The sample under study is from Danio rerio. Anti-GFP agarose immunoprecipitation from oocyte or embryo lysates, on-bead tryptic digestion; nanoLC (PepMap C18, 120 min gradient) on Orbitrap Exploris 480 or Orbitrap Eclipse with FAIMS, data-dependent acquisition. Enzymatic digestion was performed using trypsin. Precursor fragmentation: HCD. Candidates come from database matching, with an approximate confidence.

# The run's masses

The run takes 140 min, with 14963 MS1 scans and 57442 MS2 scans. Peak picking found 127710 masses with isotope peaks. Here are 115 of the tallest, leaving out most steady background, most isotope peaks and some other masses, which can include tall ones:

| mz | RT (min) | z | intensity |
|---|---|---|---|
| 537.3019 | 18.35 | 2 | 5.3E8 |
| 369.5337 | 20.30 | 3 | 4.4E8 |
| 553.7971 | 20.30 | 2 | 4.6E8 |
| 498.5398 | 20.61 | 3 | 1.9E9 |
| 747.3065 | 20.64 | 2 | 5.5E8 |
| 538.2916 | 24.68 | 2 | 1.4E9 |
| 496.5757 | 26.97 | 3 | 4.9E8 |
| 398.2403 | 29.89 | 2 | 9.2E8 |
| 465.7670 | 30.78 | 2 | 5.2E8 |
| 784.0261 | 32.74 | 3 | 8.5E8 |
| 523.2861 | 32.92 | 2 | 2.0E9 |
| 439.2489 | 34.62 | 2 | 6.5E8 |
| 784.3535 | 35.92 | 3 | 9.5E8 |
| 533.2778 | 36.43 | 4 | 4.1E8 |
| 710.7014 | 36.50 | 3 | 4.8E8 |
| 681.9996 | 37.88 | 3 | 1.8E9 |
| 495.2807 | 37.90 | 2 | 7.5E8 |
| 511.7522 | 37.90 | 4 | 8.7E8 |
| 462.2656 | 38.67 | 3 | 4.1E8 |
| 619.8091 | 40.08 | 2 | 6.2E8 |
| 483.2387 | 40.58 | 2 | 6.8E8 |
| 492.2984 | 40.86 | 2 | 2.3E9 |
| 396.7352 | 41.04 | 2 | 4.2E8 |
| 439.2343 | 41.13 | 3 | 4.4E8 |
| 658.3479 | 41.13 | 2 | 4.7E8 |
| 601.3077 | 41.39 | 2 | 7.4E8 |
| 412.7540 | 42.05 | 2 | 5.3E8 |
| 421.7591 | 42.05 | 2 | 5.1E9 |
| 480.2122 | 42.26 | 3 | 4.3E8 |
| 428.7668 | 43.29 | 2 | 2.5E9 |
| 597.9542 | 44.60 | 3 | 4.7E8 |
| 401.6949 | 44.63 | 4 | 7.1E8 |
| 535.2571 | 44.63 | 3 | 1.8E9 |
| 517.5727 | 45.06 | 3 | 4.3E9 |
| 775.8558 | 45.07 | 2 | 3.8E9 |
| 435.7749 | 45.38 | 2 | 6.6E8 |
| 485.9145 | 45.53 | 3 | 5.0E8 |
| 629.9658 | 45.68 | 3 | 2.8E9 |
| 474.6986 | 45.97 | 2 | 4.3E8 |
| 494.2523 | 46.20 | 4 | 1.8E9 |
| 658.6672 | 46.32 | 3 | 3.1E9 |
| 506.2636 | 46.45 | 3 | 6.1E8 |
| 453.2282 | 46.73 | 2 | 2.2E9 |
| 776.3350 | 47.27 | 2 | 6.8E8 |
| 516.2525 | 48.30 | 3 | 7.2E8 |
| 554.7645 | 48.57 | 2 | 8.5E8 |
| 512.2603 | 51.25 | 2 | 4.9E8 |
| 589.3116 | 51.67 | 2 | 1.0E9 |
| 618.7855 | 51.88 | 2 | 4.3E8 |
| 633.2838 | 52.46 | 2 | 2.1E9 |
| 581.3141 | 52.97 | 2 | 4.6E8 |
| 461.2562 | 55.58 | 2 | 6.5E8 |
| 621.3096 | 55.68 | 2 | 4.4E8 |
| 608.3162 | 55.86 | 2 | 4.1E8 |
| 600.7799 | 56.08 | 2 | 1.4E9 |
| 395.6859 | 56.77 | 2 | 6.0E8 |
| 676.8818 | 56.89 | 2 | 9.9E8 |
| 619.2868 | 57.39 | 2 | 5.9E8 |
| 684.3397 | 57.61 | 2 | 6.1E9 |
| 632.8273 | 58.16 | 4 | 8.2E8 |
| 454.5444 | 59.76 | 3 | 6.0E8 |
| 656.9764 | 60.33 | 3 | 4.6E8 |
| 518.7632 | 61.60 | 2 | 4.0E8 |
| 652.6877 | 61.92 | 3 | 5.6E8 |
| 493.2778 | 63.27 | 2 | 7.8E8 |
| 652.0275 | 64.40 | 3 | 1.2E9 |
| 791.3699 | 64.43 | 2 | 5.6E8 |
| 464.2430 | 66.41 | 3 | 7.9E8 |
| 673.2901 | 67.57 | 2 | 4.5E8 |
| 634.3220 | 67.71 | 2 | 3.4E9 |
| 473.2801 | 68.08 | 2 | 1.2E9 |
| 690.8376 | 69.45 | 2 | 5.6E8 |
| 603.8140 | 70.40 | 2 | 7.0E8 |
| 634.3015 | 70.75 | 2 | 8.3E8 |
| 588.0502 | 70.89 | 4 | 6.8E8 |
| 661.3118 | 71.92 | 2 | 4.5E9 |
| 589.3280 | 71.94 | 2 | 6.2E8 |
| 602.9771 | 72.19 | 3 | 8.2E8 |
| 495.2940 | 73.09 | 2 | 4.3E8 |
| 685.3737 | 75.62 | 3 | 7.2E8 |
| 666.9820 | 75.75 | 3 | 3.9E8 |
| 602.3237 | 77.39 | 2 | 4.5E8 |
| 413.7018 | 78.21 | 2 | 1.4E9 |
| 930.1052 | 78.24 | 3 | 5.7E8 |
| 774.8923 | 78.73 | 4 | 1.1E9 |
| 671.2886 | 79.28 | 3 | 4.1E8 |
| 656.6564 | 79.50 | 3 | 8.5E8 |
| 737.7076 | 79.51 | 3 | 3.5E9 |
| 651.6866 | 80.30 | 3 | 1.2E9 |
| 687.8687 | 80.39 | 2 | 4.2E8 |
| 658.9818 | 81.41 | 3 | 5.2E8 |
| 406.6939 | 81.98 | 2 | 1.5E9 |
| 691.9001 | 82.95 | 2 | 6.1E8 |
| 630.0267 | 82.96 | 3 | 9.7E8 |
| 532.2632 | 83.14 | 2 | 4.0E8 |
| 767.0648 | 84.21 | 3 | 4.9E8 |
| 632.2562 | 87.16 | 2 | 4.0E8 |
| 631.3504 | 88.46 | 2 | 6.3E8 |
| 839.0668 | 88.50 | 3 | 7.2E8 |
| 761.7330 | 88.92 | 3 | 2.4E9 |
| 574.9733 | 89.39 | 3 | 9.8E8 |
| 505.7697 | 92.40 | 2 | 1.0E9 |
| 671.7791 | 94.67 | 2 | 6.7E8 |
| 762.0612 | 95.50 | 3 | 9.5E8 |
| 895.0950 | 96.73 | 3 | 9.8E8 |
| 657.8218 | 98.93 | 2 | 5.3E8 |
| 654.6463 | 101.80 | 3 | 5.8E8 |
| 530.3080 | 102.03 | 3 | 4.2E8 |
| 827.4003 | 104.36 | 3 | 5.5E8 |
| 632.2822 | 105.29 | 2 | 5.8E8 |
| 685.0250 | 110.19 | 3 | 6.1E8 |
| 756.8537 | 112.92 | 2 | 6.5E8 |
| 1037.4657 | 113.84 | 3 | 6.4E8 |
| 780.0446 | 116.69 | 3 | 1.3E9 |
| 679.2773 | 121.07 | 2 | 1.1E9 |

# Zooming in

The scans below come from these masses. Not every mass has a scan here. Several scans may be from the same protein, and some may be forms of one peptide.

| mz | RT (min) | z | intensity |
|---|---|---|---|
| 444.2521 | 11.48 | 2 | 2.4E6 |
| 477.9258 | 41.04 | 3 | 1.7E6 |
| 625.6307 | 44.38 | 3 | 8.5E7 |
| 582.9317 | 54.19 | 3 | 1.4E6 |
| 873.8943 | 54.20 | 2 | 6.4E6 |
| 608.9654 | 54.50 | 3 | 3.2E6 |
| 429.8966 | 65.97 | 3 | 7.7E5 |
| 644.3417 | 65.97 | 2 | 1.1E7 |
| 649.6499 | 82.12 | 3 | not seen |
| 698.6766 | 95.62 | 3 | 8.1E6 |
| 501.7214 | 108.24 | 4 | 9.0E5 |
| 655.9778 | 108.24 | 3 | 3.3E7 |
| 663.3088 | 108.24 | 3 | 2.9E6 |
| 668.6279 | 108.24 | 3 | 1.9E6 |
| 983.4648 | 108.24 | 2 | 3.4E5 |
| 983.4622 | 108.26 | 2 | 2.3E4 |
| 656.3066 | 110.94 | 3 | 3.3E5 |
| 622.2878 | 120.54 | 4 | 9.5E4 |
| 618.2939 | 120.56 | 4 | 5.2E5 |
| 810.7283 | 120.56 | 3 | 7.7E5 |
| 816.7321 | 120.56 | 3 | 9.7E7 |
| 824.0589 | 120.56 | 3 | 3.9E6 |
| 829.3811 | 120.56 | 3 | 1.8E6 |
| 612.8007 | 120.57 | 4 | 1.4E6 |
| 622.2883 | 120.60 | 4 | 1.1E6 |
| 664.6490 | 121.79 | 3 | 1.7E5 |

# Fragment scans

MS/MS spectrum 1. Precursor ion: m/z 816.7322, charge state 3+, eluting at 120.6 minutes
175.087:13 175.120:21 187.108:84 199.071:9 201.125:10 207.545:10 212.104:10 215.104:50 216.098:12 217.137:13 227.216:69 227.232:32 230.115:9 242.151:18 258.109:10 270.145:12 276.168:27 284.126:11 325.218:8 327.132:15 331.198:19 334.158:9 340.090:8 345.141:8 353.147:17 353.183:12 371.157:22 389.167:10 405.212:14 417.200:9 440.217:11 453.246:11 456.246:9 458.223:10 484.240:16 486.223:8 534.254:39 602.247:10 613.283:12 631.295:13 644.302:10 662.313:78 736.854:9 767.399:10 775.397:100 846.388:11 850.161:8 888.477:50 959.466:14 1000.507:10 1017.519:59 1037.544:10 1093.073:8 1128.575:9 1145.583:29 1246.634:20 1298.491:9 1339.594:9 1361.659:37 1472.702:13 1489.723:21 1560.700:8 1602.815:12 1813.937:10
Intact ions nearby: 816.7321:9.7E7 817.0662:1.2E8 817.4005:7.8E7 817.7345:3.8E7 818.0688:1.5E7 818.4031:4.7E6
Possible peptides: {"DVSSLESQLQDTQELLQEETR": "99%"}
Protein: Myosin-10 isoform X1 (myh10, A0A8M3BA62)
Fragment ions: y1+ 175.12; a2+ 187.11; internal SL 201.13; internal TQ-H2O 212.10; b2+ 215.10; internal SQ 216.10; internal TQ 230.12; internal QL 242.15; internal QE 258.11; y2+ 276.17; b3-H2O+ 284.13; internal ESQ-H2O 327.13; internal ESQ 345.14; b4-H2O+ 371.16; b4+ 389.17; y3+ 405.21; internal SSLE 417.20; internal LESQ 458.22; b5-H2O+ 484.24; y4+ 534.25; b6-H2O+ 613.28; b6+ 631.30; y5-H2O+ 644.30; y5+ 662.31; y12-NH3++ 736.85; y6+ 775.40; b8+ 846.39; y7+ 888.48; b9+ 959.47; y8-NH3+ 1000.51; y8+ 1017.52; y9+ 1145.58; y10+ 1246.63; y11+ 1361.66; y12-NH3+ 1472.70; y12+ 1489.72; b14+ 1560.70; y13+ 1602.82

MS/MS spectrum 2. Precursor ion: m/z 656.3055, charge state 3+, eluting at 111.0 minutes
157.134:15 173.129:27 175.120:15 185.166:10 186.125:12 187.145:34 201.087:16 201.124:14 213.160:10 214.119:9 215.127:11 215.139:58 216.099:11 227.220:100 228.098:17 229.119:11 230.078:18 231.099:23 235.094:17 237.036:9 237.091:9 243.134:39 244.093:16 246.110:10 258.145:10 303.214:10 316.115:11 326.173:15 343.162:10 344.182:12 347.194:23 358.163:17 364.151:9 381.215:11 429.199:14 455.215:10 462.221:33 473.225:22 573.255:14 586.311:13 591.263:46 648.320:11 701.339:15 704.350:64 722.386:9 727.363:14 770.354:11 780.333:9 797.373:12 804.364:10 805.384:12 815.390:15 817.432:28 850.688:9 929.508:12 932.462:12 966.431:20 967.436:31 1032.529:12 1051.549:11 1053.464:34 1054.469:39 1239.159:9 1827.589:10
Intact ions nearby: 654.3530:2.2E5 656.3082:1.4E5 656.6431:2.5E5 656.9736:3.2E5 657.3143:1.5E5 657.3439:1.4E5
Possible peptides: {"IQ[+0.9840]TELDNVSC[+45.9877]LLEDAEK": "90%"}
Protein: Myosin-10 isoform X1 (myh10, A0A8M3BA62)
Fragment ions: internal NV-CO 186.13; internal AE 201.09; internal LD-CO 201.12; internal NV 214.12; a2+ 215.14; internal LD 229.12; internal DN 230.08; internal Q[+0.9840]T 231.10; internal SC[+45.9877] 237.04; b2+ 243.13; y2-H2O+ 258.15; internal EDA 316.12; b3-H2O+ 326.17; internal LDN 343.16; b3+ 344.18; y3+ 347.19; internal ELD 358.16; internal LEDA 429.20; b4-H2O+ 455.22; y4+ 462.22; b4+ 473.23; y5-H2O+ 573.26; b5+ 586.31; y5+ 591.26; b6+ 701.34; y6+ 704.35; b7-H2O+ 797.37; y7+ 817.43; y8+ 966.43; y9+ 1053.46; y9+ M+1 1054.47

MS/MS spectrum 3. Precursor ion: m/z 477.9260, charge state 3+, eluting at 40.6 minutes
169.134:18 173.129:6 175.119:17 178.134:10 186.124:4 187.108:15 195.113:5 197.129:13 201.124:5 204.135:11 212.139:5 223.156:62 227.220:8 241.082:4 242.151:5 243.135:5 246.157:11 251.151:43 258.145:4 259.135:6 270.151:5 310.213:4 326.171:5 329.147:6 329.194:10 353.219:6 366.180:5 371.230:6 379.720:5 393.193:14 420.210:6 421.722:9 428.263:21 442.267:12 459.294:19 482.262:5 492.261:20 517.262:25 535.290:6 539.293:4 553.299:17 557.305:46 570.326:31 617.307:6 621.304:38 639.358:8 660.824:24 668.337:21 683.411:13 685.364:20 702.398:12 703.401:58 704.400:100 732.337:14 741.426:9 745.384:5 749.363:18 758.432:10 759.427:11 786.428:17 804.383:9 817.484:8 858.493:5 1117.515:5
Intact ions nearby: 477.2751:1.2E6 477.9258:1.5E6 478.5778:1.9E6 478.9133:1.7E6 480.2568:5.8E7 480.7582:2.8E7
Possible peptides: {"KLEAQLQEVM[+15.9949]AR": "99%"}
Protein: Myosin-10 isoform X1 (myh10, A0A8M3BA62)
Fragment ions: y1+ 175.12; y2+ 246.16; internal EAQ 329.15; y3-CH4SO+ 329.19; b3-H2O+ 353.22; y6-H2O++ 366.18; b3+ 371.23; y3+ 393.19; y4-CH4SO+ 428.26; b4+ 442.27; y4+ 492.26; b5-NH3+ 553.30; y5-CH4SO+ 557.31; b5+ 570.33; y5+ 621.30; b6+ 683.41; y6-CH4SO+ 685.36; y6-NH3+ 732.34; y6+ 749.36
Looks chimeric with: LSNRPAFMPSEGK/3 at m/z 478.58, with b2+ 201.12; y2+ 204.14; y4+ 420.21; y5+ 517.26; b6+ 639.36; b7+ 786.43

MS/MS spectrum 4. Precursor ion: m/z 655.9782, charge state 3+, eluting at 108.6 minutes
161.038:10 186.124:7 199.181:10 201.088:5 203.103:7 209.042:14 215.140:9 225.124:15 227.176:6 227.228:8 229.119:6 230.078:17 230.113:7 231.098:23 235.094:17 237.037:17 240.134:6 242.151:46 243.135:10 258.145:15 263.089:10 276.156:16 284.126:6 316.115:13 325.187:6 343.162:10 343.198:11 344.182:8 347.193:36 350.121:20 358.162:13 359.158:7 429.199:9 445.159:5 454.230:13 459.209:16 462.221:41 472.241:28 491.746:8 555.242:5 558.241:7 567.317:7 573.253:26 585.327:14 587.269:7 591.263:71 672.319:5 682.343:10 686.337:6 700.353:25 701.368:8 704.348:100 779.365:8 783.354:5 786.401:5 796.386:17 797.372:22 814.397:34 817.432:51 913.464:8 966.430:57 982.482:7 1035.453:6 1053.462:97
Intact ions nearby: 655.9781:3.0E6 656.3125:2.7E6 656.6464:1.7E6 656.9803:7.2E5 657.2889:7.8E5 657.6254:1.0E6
Compared with scan 2, this peptide measures about 0.98 Da lighter. Recurring here: scan 2's y3+, y4+, y5+, y6+, y7+, y8+ and y9+. Shifted by that mass: scan 2's b2+ to 242.15, b3+ to 343.20, b4+ to 472.24, b5+ to 585.33, b6+ to 700.35.
Possible peptides: {"IQTELDNVSC[+45.9877]LLEDAEK": "90%"}
Protein: Myosin-10 isoform X1 (myh10, A0A8M3BA62)
Fragment ions: internal LL-CO 199.18; internal AE 201.09; internal TE-CO 203.10; internal SC[+45.9877]-CO 209.04; internal EL-CO 215.14; b2-NH3+ 225.12; internal LL 227.18; internal LD 229.12; internal DN 230.08; internal QT 230.11; internal TE 231.10; internal C[+45.9877]L-CO 235.09; internal SC[+45.9877] 237.04; b2+ 242.15; internal EL 243.14; y2-H2O+ 258.15; internal C[+45.9877]L 263.09; y2+ 276.16; internal EDA 316.12; b3-H2O+ 325.19; internal LDN 343.16; b3+ 343.20; internal TEL 344.18; y3+ 347.19; internal SC[+45.9877]L 350.12; internal ELD 358.16; internal QTE 359.16; internal LEDA 429.20; internal EDAE 445.16; b4-H2O+ 454.23; internal TELD 459.21; y4+ 462.22; b4+ 472.24; b5-H2O+ 567.32; y5-H2O+ 573.25; b5+ 585.33; y5+ 591.26; b6-H2O+ 682.34; y6-H2O+ 686.34; b6+ 700.35; y6+ 704.35; a7+ 786.40; b7-H2O+ 796.39; b7-NH3+ 797.37; b7+ 814.40; y7+ 817.43; b8+ 913.46; y8+ 966.43; b9-H2O+ 982.48; y9-H2O+ 1035.45; y9+ 1053.46

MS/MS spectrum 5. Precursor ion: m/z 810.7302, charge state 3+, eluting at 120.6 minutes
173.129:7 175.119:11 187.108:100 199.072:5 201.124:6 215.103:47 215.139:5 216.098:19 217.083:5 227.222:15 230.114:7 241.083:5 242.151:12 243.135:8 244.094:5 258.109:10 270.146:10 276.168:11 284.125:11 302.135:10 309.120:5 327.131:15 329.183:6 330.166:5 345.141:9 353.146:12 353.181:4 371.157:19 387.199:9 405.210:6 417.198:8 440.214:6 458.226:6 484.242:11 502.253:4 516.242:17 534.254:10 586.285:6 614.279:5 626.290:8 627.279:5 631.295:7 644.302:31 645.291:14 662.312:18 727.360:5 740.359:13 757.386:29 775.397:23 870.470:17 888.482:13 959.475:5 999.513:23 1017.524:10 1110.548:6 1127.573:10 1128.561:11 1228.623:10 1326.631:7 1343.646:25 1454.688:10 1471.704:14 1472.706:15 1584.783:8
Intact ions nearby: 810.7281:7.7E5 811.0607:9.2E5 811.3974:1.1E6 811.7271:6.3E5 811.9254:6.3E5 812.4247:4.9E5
Possible peptides: no confident match

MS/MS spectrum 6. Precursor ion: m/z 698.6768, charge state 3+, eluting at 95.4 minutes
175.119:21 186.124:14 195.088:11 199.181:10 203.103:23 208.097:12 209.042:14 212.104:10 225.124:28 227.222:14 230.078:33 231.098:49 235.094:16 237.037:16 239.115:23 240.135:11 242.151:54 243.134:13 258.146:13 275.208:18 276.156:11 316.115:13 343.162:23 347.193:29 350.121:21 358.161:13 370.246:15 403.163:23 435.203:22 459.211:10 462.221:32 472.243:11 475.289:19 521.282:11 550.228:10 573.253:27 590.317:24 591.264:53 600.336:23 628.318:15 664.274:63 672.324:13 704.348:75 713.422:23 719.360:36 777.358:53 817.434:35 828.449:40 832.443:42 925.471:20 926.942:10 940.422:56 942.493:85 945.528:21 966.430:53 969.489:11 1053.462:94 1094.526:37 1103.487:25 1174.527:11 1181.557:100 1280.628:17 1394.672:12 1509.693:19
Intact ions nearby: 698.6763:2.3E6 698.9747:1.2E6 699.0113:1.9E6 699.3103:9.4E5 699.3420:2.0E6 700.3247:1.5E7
Against scan 4, this peptide measures about 128.10 Da heavier. The peaks in common include that scan's b2+ and b4+. Shifted by that mass: that scan's y3+ to 475.29 (y4+ here), y4+ to 590.32 (y5+ here), y5+ to 719.36 (y6+ here), y6+ to 832.44 (y7+ here), y7+ to 945.53 (y8+ here).
Possible peptides: {"IQTELDNVSC[+45.9877]LLEDAEKK": "90%"}
Protein: Myosin-10 isoform X1 (myh10, A0A8M3BA62)
Fragment ions: b2-NH3+ 225.12; b2+ 242.15; y2+ 275.21; internal EDA 316.12; internal LDN 343.16; internal SC[+45.9877]L 350.12; internal ELD 358.16; internal TELD 459.21; b4+ 472.24; y4+ 475.29; y5+ 590.32; y6+ 719.36; y7+ 832.44; y16++ 926.94; y8+ 945.53; y9+ 1094.53; y10+ 1181.56; y11+ 1280.63; y12+ 1394.67; y13+ 1509.69

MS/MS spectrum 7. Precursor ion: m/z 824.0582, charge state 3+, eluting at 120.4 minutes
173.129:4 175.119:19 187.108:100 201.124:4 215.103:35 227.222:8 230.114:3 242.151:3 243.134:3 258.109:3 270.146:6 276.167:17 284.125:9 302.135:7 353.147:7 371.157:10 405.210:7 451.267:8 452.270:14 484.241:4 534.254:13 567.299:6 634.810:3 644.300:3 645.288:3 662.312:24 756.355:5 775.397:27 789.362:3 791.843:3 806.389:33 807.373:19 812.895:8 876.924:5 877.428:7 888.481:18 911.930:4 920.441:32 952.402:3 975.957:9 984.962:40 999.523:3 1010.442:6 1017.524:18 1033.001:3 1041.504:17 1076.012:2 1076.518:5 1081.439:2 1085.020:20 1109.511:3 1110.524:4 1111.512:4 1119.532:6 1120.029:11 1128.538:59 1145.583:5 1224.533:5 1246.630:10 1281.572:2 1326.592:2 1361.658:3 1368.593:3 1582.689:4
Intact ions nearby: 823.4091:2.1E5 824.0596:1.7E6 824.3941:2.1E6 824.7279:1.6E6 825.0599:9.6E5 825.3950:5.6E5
Possible peptides: no reliable match

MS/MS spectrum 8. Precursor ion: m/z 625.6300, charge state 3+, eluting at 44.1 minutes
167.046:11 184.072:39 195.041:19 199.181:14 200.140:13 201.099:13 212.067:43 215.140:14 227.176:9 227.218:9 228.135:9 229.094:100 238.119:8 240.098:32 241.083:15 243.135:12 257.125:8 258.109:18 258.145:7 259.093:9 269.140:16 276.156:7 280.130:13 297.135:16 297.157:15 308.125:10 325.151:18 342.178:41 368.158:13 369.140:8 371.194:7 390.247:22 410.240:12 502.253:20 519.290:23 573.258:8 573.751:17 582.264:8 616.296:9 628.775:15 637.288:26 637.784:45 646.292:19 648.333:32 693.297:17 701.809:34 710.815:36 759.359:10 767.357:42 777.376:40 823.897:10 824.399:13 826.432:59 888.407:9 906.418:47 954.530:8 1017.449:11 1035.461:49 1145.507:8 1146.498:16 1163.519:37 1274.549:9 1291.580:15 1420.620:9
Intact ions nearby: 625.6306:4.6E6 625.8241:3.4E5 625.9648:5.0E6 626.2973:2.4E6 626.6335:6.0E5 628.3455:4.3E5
Possible peptides: {"NNLLEQQEEEEESRK": "99%"}
Protein: Myosin-10 isoform X1 (myh10, A0A8M3BA62)
Fragment ions: internal LL-CO 199.18; internal NL-CO 200.14; a2+ 201.10; b2-NH3+ 212.07; internal LE-CO 215.14; internal LL 227.18; internal NL 228.14; b2+ 229.09; internal EQ-H2O 240.10; internal EE-H2O 241.08; internal LE 243.14; internal QQ 257.13; internal EQ 258.11; internal EE 259.09; b3-NH3+ 325.15; b3+ 342.18; internal LEQ 371.19; y3+ 390.25; y4+ 519.29; y9-H2O++ 573.26; y9-NH3++ 573.75; y9++ 582.26; y10-H2O++ 637.29; y10-NH3++ 637.78; y10++ 646.29; y5+ 648.33; y11-H2O++ 701.81; y11++ 710.82; y6-H2O+ 759.36; y12++ 767.36; y6+ 777.38; y13++ 823.90; y13++ M+1 824.40; y7-H2O+ 888.41; y7+ 906.42; y8-H2O+ 1017.45; y8+ 1035.46; y9-H2O+ 1145.51; y9-NH3+ 1146.50; y9+ 1163.52; y10-NH3+ 1274.55; y10+ 1291.58; y11+ 1420.62

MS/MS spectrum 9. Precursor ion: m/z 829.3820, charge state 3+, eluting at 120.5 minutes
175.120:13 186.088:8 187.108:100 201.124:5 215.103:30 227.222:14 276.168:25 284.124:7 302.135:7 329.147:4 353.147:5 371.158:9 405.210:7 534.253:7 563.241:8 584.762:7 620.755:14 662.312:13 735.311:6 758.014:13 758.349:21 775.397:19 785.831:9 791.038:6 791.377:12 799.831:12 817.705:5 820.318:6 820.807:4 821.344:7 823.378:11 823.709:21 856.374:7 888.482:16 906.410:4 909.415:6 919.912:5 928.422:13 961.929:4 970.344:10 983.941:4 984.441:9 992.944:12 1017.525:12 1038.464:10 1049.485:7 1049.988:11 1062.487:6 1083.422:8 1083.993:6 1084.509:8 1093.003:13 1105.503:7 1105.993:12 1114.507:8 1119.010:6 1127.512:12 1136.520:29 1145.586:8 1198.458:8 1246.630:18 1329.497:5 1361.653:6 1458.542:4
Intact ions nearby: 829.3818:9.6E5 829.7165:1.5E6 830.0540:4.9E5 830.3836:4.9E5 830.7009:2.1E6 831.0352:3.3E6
Relative to scan 1, this peptide measures about 37.95 Da heavier. The peaks in common include that scan's y3+, y4+, y5+, y6+, y7+, y8+, y9+ and y10+.
Possible peptides: {"DVSSLESQLQDTQELLQEETR with a potassium ion in place of a proton (+37.956 Da); the site is not settled": "90%"}
Protein: Myosin-10 isoform X1 (myh10, A0A8M3BA62)
Fragment ions: y1+ 175.12; a2+ 187.11; internal SL 201.12; b2+ 215.10; y2+ 276.17; b3-H2O+ 284.12; b3+ 302.14; b4-H2O+ 371.16; y3+ 405.21; y4+ 534.25; y5+ 662.31; y19+++ 758.01; y19+++ M+1 758.35; y6+ 775.40; y20+++ 791.04; y20+++ M+1 791.38; prec-H2O+++ 823.38; prec-NH3+++ 823.71; y7+ 888.48; y15-NH3++ 919.91; y15++ 928.42; y16-H2O++ 983.94; y16-NH3++ 984.44; y16++ 992.94; y8+ 1017.53; y17++ 1049.49; y17++ M+1 1049.99; y18-H2O++ 1083.99; y18++ 1093.00; y19-H2O++ 1127.51; y19++ 1136.52; y9+ 1145.59; y10+ 1246.63

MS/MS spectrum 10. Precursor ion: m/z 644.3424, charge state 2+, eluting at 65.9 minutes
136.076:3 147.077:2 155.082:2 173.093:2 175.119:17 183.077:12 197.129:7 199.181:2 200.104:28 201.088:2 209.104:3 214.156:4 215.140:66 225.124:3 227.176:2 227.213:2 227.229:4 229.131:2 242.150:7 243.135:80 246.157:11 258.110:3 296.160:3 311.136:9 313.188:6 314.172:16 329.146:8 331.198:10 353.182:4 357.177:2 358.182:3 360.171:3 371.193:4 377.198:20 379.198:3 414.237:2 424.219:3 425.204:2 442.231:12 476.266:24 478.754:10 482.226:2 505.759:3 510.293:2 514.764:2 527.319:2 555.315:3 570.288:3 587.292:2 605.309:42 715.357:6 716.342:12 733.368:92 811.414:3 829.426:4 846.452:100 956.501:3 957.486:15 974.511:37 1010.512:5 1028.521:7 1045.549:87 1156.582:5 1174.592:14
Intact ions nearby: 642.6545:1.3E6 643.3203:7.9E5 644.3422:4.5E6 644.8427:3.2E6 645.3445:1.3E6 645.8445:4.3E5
Possible peptides: {"LEAQLQEVMAR": "99%"}
Protein: Myosin-10 isoform X1 (myh10, A0A8M3BA62)
Fragment ions: internal EA-CO 173.09; y1+ 175.12; internal EA-H2O 183.08; internal AQ 200.10; internal EA 201.09; internal QL-CO 214.16; a2+ 215.14; b2-H2O+ 225.12; y2-NH3+ 229.13; internal QL 242.15; b2+ 243.14; y2+ 246.16; internal QE 258.11; b3-H2O+ 296.16; internal EAQ-H2O 311.14; internal AQL 313.19; b3+ 314.17; internal EAQ 329.15; internal LQE-H2O 353.18; internal QEV 357.18; y6-H2O++ 358.18; y3-NH3+ 360.17; internal LQE 371.19; y3+ 377.20; a4+ 414.24; b4-H2O+ 424.22; b4-NH3+ 425.20; b4+ 442.23; y4+ 476.27; y8-H2O++ 478.75; y9-NH3++ 514.76; a5+ 527.32; b5+ 555.32; y5+ 605.31; y6-H2O+ 715.36; y6-NH3+ 716.34; y6+ 733.37; y7-NH3+ 829.43; y7+ 846.45; y8-H2O+ 956.50; y8-NH3+ 957.49; y8+ 974.51; y9-NH3+ 1028.52; y9+ 1045.55; y10-H2O+ 1156.58; y10+ 1174.59

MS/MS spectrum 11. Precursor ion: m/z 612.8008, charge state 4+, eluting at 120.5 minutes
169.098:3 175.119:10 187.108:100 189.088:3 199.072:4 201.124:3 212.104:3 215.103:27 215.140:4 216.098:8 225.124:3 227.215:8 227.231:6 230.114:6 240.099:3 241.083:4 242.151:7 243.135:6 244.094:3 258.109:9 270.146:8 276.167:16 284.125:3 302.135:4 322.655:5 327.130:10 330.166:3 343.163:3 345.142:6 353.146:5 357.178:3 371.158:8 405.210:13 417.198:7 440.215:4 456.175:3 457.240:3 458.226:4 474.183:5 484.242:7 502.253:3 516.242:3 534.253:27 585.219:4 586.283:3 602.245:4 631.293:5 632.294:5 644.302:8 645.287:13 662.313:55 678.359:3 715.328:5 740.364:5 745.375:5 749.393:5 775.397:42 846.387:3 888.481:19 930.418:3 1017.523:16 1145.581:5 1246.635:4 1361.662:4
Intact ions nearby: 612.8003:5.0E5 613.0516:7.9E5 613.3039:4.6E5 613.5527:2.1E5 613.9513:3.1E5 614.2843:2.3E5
The same neutral mass as scan 1, in a different charge state and at about the same time. Recurring here: scan 1's y4+, y5+, y6+, y7+, y8+, y9+, y10+ and y11+.
Possible peptides: {"DVSSLESQLQDTQELLQEETR": "99%"}
Protein: Myosin-10 isoform X1 (myh10, A0A8M3BA62)
Fragment ions: y1+ 175.12; a2+ 187.11; internal SL 201.12; internal TQ-H2O 212.10; b2+ 215.10; internal LE-CO 215.14; internal SQ 216.10; internal LE-H2O 225.12; internal TQ 230.11; internal QE-H2O 240.10; internal QL 242.15; internal LE 243.14; internal QD 244.09; internal QE 258.11; y2+ 276.17; b3-H2O+ 284.13; b3+ 302.14; y5-H2O++ 322.66; internal ESQ-H2O 327.13; internal SLE 330.17; internal ESQ 345.14; internal LQD 357.18; b4-H2O+ 371.16; y3+ 405.21; internal SSLE 417.20; internal SQLQ 457.24; internal LESQ 458.23; internal DTQE 474.18; b5-H2O+ 484.24; b5+ 502.25; y4-H2O+ 516.24; y4+ 534.25; b6+ 631.29; y5-H2O+ 644.30; y5-NH3+ 645.29; y5+ 662.31; y6+ 775.40; b8+ 846.39; y7+ 888.48; y8+ 1017.52; y9+ 1145.58; y10+ 1246.64; y11+ 1361.66

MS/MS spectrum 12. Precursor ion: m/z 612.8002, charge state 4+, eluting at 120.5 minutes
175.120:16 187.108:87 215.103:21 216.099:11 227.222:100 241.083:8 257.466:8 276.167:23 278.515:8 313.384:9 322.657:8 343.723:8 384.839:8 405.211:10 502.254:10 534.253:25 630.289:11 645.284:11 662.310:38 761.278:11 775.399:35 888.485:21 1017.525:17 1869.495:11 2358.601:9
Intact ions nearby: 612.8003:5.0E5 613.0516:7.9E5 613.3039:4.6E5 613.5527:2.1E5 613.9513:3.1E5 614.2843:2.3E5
The same precursor as scan 11 and at about the same time. Recurring here: scan 11's y1+, y2+, y3+, y4+, y5+, y6+, y7+ and y8+.
Possible peptides: {"DVSSLESQLQDTQELLQEETR": "99%"}
Protein: Myosin-10 isoform X1 (myh10, A0A8M3BA62)
Fragment ions: y1+ 175.12; a2+ 187.11; b2+ 215.10; internal SQ 216.10; y2+ 276.17; y5-H2O++ 322.66; y3+ 405.21; b5+ 502.25; y4+ 534.25; y5-NH3+ 645.28; y5+ 662.31; y6+ 775.40; y7+ 888.49; y8+ 1017.53

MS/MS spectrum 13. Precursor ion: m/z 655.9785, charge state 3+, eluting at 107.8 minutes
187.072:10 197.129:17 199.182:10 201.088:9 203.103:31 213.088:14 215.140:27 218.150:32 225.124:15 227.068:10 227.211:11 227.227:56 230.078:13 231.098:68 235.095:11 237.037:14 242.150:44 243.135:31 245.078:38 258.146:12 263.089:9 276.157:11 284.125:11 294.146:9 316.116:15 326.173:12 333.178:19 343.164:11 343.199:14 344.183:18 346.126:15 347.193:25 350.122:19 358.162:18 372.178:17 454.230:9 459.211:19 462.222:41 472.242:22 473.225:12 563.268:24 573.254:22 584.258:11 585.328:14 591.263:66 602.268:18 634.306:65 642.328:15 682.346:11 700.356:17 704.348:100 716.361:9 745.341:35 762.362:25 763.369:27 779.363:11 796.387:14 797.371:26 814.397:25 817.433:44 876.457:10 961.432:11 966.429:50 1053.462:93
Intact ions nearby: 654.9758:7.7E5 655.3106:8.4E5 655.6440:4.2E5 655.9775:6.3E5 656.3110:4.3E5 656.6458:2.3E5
Same precursor as scan 4. Shared peaks include that scan's y2+, y3+, y4+, y5+, y6+, y7+, y8+ and y9+.
Possible peptides: {"IQTELDNVSC[+45.9877]LLEDAEK": "90%"}
Protein: Myosin-10 isoform X1 (myh10, A0A8M3BA62)
Fragment ions: internal DA 187.07; internal AE 201.09; internal TE-CO 203.10; internal TE-H2O 213.09; internal EL-CO 215.14; b2-NH3+ 225.12; internal ED-H2O 227.07; internal DN 230.08; internal TE 231.10; internal C[+45.9877]L-CO 235.10; internal SC[+45.9877] 237.04; b2+ 242.15; internal EL 243.14; internal ED 245.08; y2-H2O+ 258.15; internal C[+45.9877]L 263.09; y2+ 276.16; internal EDA 316.12; b3-NH3+ 326.17; internal LDN 343.16; b3+ 343.20; internal TEL 344.18; y3+ 347.19; internal SC[+45.9877]L 350.12; internal ELD 358.16; b4-H2O+ 454.23; internal TELD 459.21; y4+ 462.22; b4+ 472.24; y5-H2O+ 573.25; b5+ 585.33; y5+ 591.26; b6-H2O+ 682.35; b6+ 700.36; y6+ 704.35; b7-H2O+ 796.39; b7-NH3+ 797.37; b7+ 814.40; y7+ 817.43; y8+ 966.43; y9+ 1053.46

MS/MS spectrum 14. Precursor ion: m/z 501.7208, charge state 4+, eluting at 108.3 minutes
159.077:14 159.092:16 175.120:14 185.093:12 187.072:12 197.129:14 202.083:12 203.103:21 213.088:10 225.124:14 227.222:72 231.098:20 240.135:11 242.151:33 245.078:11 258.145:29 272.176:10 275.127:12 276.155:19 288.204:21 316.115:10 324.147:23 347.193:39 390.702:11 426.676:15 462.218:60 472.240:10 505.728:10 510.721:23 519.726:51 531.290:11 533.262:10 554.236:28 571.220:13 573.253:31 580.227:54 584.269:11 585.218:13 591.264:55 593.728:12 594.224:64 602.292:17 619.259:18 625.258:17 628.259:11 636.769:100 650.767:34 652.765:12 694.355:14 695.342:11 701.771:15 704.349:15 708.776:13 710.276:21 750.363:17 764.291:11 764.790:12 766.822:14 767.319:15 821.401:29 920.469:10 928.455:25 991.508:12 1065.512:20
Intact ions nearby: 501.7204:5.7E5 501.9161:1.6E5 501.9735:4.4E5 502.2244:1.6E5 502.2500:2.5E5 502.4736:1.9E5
Possible peptides: {"IQTELDNVSC[+45.9877]LLEDAEK + a calcium ion in place of two protons (+37.947 Da) (site open)": "40%"}
Protein: Myosin-10 isoform X1 (myh10, A0A8M3BA62), if the peptide is right
Fragment ions: b2-NH3+ 225.12; b2+ 242.15; y2-H2O+ 258.15; y2+ 276.16; internal EDA 316.12; y3+ 347.19; y4+ 462.22; b4+ 472.24; y5-H2O+ 573.25; y5+ 591.26; y12-NH3++ 701.77; y6+ 704.35; y12++ 710.28; y13++ 766.82; y13++ M+1 767.32

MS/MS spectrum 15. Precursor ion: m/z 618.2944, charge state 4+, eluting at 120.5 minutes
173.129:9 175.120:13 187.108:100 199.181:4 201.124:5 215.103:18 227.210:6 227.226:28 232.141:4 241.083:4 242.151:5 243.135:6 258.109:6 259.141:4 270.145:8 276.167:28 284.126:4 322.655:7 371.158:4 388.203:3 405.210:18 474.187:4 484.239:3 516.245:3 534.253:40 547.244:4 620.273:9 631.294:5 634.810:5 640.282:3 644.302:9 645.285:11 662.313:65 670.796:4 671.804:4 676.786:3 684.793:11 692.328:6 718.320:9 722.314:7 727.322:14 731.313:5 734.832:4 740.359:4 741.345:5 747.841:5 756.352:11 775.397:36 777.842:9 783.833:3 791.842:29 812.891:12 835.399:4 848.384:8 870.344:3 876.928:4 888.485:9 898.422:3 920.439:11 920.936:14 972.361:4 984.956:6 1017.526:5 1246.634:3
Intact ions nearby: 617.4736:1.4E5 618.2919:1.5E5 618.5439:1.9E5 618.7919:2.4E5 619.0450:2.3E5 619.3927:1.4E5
Compared with scan 1, the neutral mass is about 21.97 Da heavier. Recurring here: that scan's y2+, y3+, y4+, y5+, y6+, y7+, y8+ and y10+.
Possible peptides: {"DVSSLESQLQDTQELLQEETR, carrying a sodium ion in place of a proton (+21.982 Da) at an undetermined site": "90%"}
Protein: Myosin-10 isoform X1 (myh10, A0A8M3BA62)
Fragment ions: internal SL-CO 173.13; y1+ 175.12; a2+ 187.11; internal SL 201.12; b2+ 215.10; internal QL 242.15; internal LE 243.14; internal QE 258.11; y2-NH3+ 259.14; y2+ 276.17; b3-H2O+ 284.13; y5-H2O++ 322.66; b4-H2O+ 371.16; y6++ 388.20; y3+ 405.21; b5-H2O+ 484.24; y4-H2O+ 516.25; y4+ 534.25; b6+ 631.29; y5-H2O+ 644.30; y5-NH3+ 645.29; y5+ 662.31; y11++ 692.33; b7+ 718.32; y12-NH3++ 747.84; y12++ 756.35; y6+ 775.40; y13++ 812.89; y14++ 876.93; y7+ 888.49; y15++ 920.44; y15++ M+1 920.94; y16++ 984.96; y8+ 1017.53; y10+ 1246.63

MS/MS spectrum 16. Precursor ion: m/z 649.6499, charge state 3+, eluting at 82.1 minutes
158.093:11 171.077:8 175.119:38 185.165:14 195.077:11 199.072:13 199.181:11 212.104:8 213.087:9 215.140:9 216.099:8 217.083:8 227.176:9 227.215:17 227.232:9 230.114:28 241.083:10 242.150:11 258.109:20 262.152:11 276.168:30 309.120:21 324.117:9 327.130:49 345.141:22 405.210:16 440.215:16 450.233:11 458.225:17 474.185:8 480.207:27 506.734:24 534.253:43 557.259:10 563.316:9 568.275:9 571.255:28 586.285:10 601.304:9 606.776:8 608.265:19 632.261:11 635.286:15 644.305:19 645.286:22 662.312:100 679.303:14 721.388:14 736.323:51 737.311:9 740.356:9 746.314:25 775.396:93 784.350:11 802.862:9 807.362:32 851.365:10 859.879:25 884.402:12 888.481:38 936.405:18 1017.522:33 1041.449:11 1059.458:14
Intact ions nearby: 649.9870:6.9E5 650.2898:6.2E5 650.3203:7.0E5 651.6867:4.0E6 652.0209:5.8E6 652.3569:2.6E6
Against scan 12, this peptide measures about 501.24 Da lighter. Shared peaks include that scan's y1+, y2+, y3+, y4+, y5+, y6+, y7+ and y8+.
Possible peptides: {"ESQLQDTQELLQEETR": "99%"}
Protein: Myosin-10 isoform X1 (myh10, A0A8M3BA62)
Fragment ions: y1-NH3+ 158.09; y1+ 175.12; b2-H2O+ 199.07; internal LL-CO 199.18; internal TQ-H2O 212.10; internal SQ 216.10; b2+ 217.08; internal LL 227.18; internal TQ 230.11; internal QL 242.15; internal QE 258.11; y2+ 276.17; b3-H2O+ 327.13; b3+ 345.14; y3+ 405.21; b4-H2O+ 440.22; b4+ 458.23; internal DTQE 474.19; y4+ 534.25; b5-H2O+ 568.28; b5+ 586.29; y5-H2O+ 644.31; y5-NH3+ 645.29; y5+ 662.31; y6+ 775.40; b7-H2O+ 784.35; y7+ 888.48; y8+ 1017.52; b9-H2O+ 1041.45; b9+ 1059.46

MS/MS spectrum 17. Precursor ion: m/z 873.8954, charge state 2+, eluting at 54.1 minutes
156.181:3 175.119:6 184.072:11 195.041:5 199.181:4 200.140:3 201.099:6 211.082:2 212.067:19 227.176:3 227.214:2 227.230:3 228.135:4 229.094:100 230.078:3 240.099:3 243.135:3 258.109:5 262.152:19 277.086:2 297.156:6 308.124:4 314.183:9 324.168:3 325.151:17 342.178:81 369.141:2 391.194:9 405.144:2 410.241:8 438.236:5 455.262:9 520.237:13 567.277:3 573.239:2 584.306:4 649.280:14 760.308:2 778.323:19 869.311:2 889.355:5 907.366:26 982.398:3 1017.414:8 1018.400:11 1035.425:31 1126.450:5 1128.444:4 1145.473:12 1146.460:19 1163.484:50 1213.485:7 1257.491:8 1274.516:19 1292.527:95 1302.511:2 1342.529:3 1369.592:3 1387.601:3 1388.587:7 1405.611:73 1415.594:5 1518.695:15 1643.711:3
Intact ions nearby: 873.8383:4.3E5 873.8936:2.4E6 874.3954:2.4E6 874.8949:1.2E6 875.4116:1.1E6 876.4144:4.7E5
Compared with scan 8, this peptide measures about 128.09 Da lighter. Shared peaks include scan 8's b2+ and b3+. Shifted by that mass: scan 8's y3+ to 262.15 (y2+ here), y4+ to 391.19 (y3+ here), y5+ to 520.24 (y4+ here), y6+ to 649.28 (y5+ here), y7+ to 778.32 (y6+ here).
Possible peptides: {"NNLLEQQEEEEESR": "99%"}
Protein: Myosin-10 isoform X1 (myh10, A0A8M3BA62)
Fragment ions: y1+ 175.12; internal LL-CO 199.18; internal NL-CO 200.14; a2+ 201.10; b2-H2O+ 211.08; b2-NH3+ 212.07; internal LL 227.18; internal NL 228.14; b2+ 229.09; internal EQ-H2O 240.10; internal LE 243.14; internal EQ 258.11; y2+ 262.15; a3+ 314.18; b3-H2O+ 324.17; b3-NH3+ 325.15; b3+ 342.18; y3+ 391.19; b4-NH3+ 438.24; b4+ 455.26; y4+ 520.24; b5-NH3+ 567.28; y9-H2O++ 573.24; b5+ 584.31; y5+ 649.28; y6-H2O+ 760.31; y6+ 778.32; y7-H2O+ 889.36; y7+ 907.37; y8-H2O+ 1017.41; y8-NH3+ 1018.40; y8+ 1035.43; y9-H2O+ 1145.47; y9-NH3+ 1146.46; y9+ 1163.48; y10-H2O+ 1274.52; y10+ 1292.53; y11-H2O+ 1387.60; y11-NH3+ 1388.59; y11+ 1405.61; y12+ 1518.70

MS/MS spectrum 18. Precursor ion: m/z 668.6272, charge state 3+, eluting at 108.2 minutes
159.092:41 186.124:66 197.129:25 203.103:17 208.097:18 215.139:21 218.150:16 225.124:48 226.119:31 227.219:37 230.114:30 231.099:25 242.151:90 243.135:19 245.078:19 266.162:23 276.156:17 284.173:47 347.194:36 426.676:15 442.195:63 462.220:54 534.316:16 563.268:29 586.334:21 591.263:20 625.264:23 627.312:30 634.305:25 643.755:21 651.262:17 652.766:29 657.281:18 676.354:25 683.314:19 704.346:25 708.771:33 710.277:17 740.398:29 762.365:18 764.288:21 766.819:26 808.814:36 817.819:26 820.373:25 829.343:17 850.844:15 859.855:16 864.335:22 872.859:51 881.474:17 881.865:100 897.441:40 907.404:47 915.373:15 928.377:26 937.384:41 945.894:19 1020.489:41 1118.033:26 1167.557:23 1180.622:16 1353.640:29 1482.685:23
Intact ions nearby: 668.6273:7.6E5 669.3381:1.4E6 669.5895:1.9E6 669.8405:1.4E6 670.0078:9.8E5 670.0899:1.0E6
Possible peptides: {"IQTELDNVSC[+45.9877]LLEDAEK plus a calcium ion in place of two protons (+37.947 Da), site not determined": "40%"}
Protein: Myosin-10 isoform X1 (myh10, A0A8M3BA62), if the peptide is right
Fragment ions: b2-NH3+ 225.12; b2+ 242.15; y2+ 276.16; y3+ 347.19; y4+ 462.22; y5+ 591.26; y6+ 704.35; y12++ 710.28; y13++ 766.82; y15-H2O++ 872.86; y15++ 881.87; y16-NH3++ 937.38; y16++ 945.89

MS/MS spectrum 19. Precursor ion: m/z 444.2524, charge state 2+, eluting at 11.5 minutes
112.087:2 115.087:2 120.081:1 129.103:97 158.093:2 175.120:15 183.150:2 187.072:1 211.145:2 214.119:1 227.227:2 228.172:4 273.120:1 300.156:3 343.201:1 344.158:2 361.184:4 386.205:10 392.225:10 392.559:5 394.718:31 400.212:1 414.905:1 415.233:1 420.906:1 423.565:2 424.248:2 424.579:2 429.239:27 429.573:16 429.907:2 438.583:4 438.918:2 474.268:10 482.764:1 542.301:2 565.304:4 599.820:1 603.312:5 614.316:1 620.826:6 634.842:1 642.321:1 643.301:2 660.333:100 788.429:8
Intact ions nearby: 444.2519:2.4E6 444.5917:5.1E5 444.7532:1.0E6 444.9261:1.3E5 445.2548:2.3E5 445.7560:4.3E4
Possible peptides: {"VKGELADR": "99%"}
Protein: Myosin-10 isoform X1 (myh10, A0A8M3BA62)
Fragment ions: imm(R-NH3) 112.09; y1-NH3+ 158.09; y1+ 175.12; internal GE 187.07; b2-NH3+ 211.15; b2+ 228.17; y2-NH3+ 273.12; internal GEL 300.16; y3-NH3+ 344.16; y3+ 361.18; y7-NH3++ 386.21; y7++ 394.72; y4+ 474.27; y5+ 603.31; y6-H2O+ 642.32; y6-NH3+ 643.30; y6+ 660.33; y7+ 788.43

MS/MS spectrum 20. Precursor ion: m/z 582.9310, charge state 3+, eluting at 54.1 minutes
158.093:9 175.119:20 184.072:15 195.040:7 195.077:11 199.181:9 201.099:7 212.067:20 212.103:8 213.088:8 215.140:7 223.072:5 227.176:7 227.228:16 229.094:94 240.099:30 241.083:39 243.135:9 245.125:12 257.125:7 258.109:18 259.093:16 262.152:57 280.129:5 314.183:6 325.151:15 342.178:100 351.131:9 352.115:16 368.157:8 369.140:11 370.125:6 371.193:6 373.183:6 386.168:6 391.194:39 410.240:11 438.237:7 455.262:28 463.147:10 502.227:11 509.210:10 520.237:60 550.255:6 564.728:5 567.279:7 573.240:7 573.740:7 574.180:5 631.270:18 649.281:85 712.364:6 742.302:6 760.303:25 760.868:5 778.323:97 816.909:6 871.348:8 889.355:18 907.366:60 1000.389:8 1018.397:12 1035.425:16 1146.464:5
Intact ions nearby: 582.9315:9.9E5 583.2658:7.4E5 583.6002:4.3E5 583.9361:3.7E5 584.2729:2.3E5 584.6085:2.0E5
The same neutral mass as scan 17, at another charge and at about the same time. Shared peaks include scan 17's y1+, y2+, y3+, y4+, y5+, y6+, y7+ and y8+.
Possible peptides: {"NNLLEQQEEEEESR": "99%"}
Protein: Myosin-10 isoform X1 (myh10, A0A8M3BA62)
Fragment ions: y1-NH3+ 158.09; y1+ 175.12; internal LL-CO 199.18; a2+ 201.10; b2-NH3+ 212.07; internal LE-CO 215.14; internal LL 227.18; b2+ 229.09; internal EQ-H2O 240.10; internal EE-H2O 241.08; internal LE 243.14; y2-NH3+ 245.13; internal QQ 257.13; internal EQ 258.11; internal EE 259.09; y2+ 262.15; a3+ 314.18; b3-NH3+ 325.15; b3+ 342.18; internal EQQ-H2O 368.16; internal LEQ 371.19; y3-H2O+ 373.18; internal EQQ 386.17; y3+ 391.19; b4-NH3+ 438.24; b4+ 455.26; y4-H2O+ 502.23; y8-H2O++ 509.21; y4+ 520.24; b5-NH3+ 567.28; y9-H2O++ 573.24; y9-H2O++ M+1 573.74; y5-H2O+ 631.27; y5+ 649.28; b6+ 712.36; y6+ 778.32; y7-H2O+ 889.36; y7+ 907.37; y8-NH3+ 1018.40; y8+ 1035.43; y9-NH3+ 1146.46

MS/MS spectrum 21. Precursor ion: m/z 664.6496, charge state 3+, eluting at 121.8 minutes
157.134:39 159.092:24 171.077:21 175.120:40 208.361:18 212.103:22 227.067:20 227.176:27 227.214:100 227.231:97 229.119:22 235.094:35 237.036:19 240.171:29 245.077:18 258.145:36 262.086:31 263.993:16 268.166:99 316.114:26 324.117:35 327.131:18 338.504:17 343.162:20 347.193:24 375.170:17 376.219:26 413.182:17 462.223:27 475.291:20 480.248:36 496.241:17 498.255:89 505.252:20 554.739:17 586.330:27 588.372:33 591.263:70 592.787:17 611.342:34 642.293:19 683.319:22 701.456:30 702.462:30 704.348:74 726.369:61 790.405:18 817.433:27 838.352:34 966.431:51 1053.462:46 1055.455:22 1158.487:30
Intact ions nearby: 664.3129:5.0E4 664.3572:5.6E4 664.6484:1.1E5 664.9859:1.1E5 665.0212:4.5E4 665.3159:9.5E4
Possible peptides: {"[+26.0157]-IQTELDNVSC[+45.9877]LLEDAEK": "40%"}
Protein: Myosin-10 isoform X1 (myh10, A0A8M3BA62), if the peptide is right
Fragment ions: internal ED-H2O 227.07; internal LL 227.18; internal LD 229.12; internal SC[+45.9877] 237.04; a2+ 240.17; internal ED 245.08; y2-H2O+ 258.15; b2+ 268.17; internal EDA 316.11; internal LDN 343.16; y3+ 347.19; y4+ 462.22; b4-H2O+ 480.25; b4+ 498.26; y5+ 591.26; b5+ 611.34; y6+ 704.35; b6+ 726.37; y7+ 817.43; y8+ 966.43; y9+ 1053.46; b10-NH3+ 1158.49

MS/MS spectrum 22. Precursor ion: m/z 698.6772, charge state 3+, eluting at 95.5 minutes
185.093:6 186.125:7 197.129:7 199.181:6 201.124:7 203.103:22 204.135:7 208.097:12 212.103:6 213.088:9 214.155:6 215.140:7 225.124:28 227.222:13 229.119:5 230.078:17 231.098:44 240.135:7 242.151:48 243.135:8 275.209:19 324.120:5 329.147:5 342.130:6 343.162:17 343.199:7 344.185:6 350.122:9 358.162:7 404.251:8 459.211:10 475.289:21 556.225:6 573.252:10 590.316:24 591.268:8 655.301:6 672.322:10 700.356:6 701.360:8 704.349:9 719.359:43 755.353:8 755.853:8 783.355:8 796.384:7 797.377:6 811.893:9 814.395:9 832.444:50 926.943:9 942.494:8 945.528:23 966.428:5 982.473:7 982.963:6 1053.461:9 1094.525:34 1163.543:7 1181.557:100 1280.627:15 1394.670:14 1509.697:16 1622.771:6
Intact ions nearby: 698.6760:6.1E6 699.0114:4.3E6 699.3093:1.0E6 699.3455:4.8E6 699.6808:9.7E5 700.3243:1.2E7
The same precursor as scan 6 and at about the same time. Recurring here: that scan's y7+, y8+, y9+, y10+, y11+, y12+, y13+ and y16++.
Possible peptides: {"IQTELDNVSC[+45.9877]LLEDAEKK": "90%"}
Protein: Myosin-10 isoform X1 (myh10, A0A8M3BA62)
Fragment ions: internal LD-CO 201.12; internal TE-CO 203.10; internal TE-H2O 213.09; a2+ 214.16; internal EL-CO 215.14; b2-NH3+ 225.12; internal LD 229.12; internal DN 230.08; internal TE 231.10; b2+ 242.15; internal EL 243.14; y2+ 275.21; internal DNV 329.15; internal LDN 343.16; b3+ 343.20; internal TEL 344.19; internal SC[+45.9877]L 350.12; internal ELD 358.16; y3+ 404.25; internal TELD 459.21; y4+ 475.29; y5+ 590.32; b6+ 700.36; y6+ 719.36; y13++ 755.35; y13++ M+1 755.85; b7-H2O+ 796.38; b7-NH3+ 797.38; y14++ 811.89; b7+ 814.40; y7+ 832.44; y16++ 926.94; y8+ 945.53; y9+ 1094.53; y10-H2O+ 1163.54; y10+ 1181.56; y11+ 1280.63; y12+ 1394.67; y13+ 1509.70; y14+ 1622.77

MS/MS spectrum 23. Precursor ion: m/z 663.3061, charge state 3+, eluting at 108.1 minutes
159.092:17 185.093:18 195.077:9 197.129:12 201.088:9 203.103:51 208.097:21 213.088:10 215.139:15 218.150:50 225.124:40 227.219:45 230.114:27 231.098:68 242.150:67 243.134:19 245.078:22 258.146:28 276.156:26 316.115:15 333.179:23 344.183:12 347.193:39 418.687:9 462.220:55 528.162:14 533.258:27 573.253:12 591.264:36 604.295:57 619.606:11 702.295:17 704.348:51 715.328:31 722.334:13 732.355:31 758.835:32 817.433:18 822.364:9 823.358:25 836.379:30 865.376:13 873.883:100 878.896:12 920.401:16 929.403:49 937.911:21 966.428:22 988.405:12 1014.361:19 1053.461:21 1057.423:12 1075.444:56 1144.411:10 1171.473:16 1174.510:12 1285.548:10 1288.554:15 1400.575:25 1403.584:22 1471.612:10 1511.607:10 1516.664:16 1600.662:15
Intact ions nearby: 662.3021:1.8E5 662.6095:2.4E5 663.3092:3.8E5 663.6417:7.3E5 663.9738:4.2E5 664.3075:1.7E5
Possible peptides: {"IQTELDNVSC[+45.9877]LLEDAEK + a sodium ion in place of a proton (+21.982 Da) (site open)": "40%"}
Protein: Myosin-10 isoform X1 (myh10, A0A8M3BA62), if the peptide is right
Fragment ions: internal AE 201.09; internal TE-CO 203.10; internal TE-H2O 213.09; internal EL-CO 215.14; b2-NH3+ 225.12; internal QT 230.11; internal TE 231.10; b2+ 242.15; internal EL 243.13; internal ED 245.08; y2-H2O+ 258.15; y2+ 276.16; internal EDA 316.12; internal TEL 344.18; y3+ 347.19; y4+ 462.22; y5-H2O+ 573.25; y5+ 591.26; y12++ 702.30; y6+ 704.35; b6+ 722.33; y13++ 758.84; y7+ 817.43; y14++ 823.36; b7+ 836.38; y15-NH3++ 865.38; y15++ 873.88; y16-NH3++ 929.40; y16++ 937.91; y8+ 966.43; y9+ 1053.46; b10+ 1171.47; y12+ 1403.58; y13+ 1516.66

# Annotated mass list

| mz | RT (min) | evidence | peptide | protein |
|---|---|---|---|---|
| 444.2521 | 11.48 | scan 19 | VKGELADR | myh10 |
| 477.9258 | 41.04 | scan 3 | KLEAQLQEVM[+15.9949]AR | myh10 |
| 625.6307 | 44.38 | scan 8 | NNLLEQQEEEEESRK | myh10 |
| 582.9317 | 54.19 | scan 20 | NNLLEQQEEEEESR | myh10 |
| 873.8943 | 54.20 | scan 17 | NNLLEQQEEEEESR | myh10 |
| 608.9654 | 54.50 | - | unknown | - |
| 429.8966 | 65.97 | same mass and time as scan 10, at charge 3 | LEAQLQEVMAR | myh10 |
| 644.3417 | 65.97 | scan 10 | LEAQLQEVMAR | myh10 |
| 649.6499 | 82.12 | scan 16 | ESQLQDTQELLQEETR | myh10 |
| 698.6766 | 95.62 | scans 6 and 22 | IQTELDNVSC[+45.9877]LLEDAEKK | myh10 |
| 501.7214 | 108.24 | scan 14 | IQTELDNVSC[+45.9877]LLEDAEK with a calcium ion in place of two protons (+37.947 Da) (unlocalised) (only a guess) | myh10, if the peptide is right |
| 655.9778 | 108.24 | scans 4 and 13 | IQTELDNVSC[+45.9877]LLEDAEK | myh10 |
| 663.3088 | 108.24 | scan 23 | IQTELDNVSC[+45.9877]LLEDAEK, carrying a sodium ion in place of a proton (+21.982 Da) at an undetermined site (only a guess) | myh10, if the peptide is right |
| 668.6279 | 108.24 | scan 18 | IQTELDNVSC[+45.9877]LLEDAEK + a calcium ion in place of two protons (+37.947 Da) (site open) (only a guess) | myh10, if the peptide is right |
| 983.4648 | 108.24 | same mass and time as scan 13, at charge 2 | IQTELDNVSC[+45.9877]LLEDAEK | myh10 |
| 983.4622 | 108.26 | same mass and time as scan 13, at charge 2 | IQTELDNVSC[+45.9877]LLEDAEK | myh10 |
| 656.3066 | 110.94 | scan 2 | IQ[+0.9840]TELDNVSC[+45.9877]LLEDAEK | myh10 |
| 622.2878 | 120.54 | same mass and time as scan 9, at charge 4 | DVSSLESQLQDTQELLQEETR, carrying a potassium ion in place of a proton (+37.956 Da) at an undetermined site | myh10 |
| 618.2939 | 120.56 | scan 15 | DVSSLESQLQDTQELLQEETR with a sodium ion in place of a proton (+21.982 Da); the site is not settled | myh10 |
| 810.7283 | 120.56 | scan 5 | unknown | - |
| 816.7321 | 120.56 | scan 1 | DVSSLESQLQDTQELLQEETR | myh10 |
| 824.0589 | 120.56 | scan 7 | unknown | - |
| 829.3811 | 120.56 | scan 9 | DVSSLESQLQDTQELLQEETR with a potassium ion in place of a proton (+37.956 Da); the site is not settled | myh10 |
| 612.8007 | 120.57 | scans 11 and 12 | DVSSLESQLQDTQELLQEETR | myh10 |
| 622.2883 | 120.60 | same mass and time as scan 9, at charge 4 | DVSSLESQLQDTQELLQEETR + a potassium ion in place of a proton (+37.956 Da) (site open) | myh10 |
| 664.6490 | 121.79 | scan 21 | [+26.0157]-IQTELDNVSC[+45.9877]LLEDAEK (only a guess) | myh10, if the peptide is right |

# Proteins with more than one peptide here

- Scans 1, 2, 3, 4, 6, 8, 9, 10, 11, 12, 13, 15, 16, 17, 19, 20 and 22: 9 peptides of Myosin-10 isoform X1 (myh10, A0A8M3BA62). These scans cover residues 1297-1308, 1315-1322, 1326-1343, 1350-1370 and 1387-1401 of its 2014 residues. Scans 14, 18, 21 and 23 may belong here too.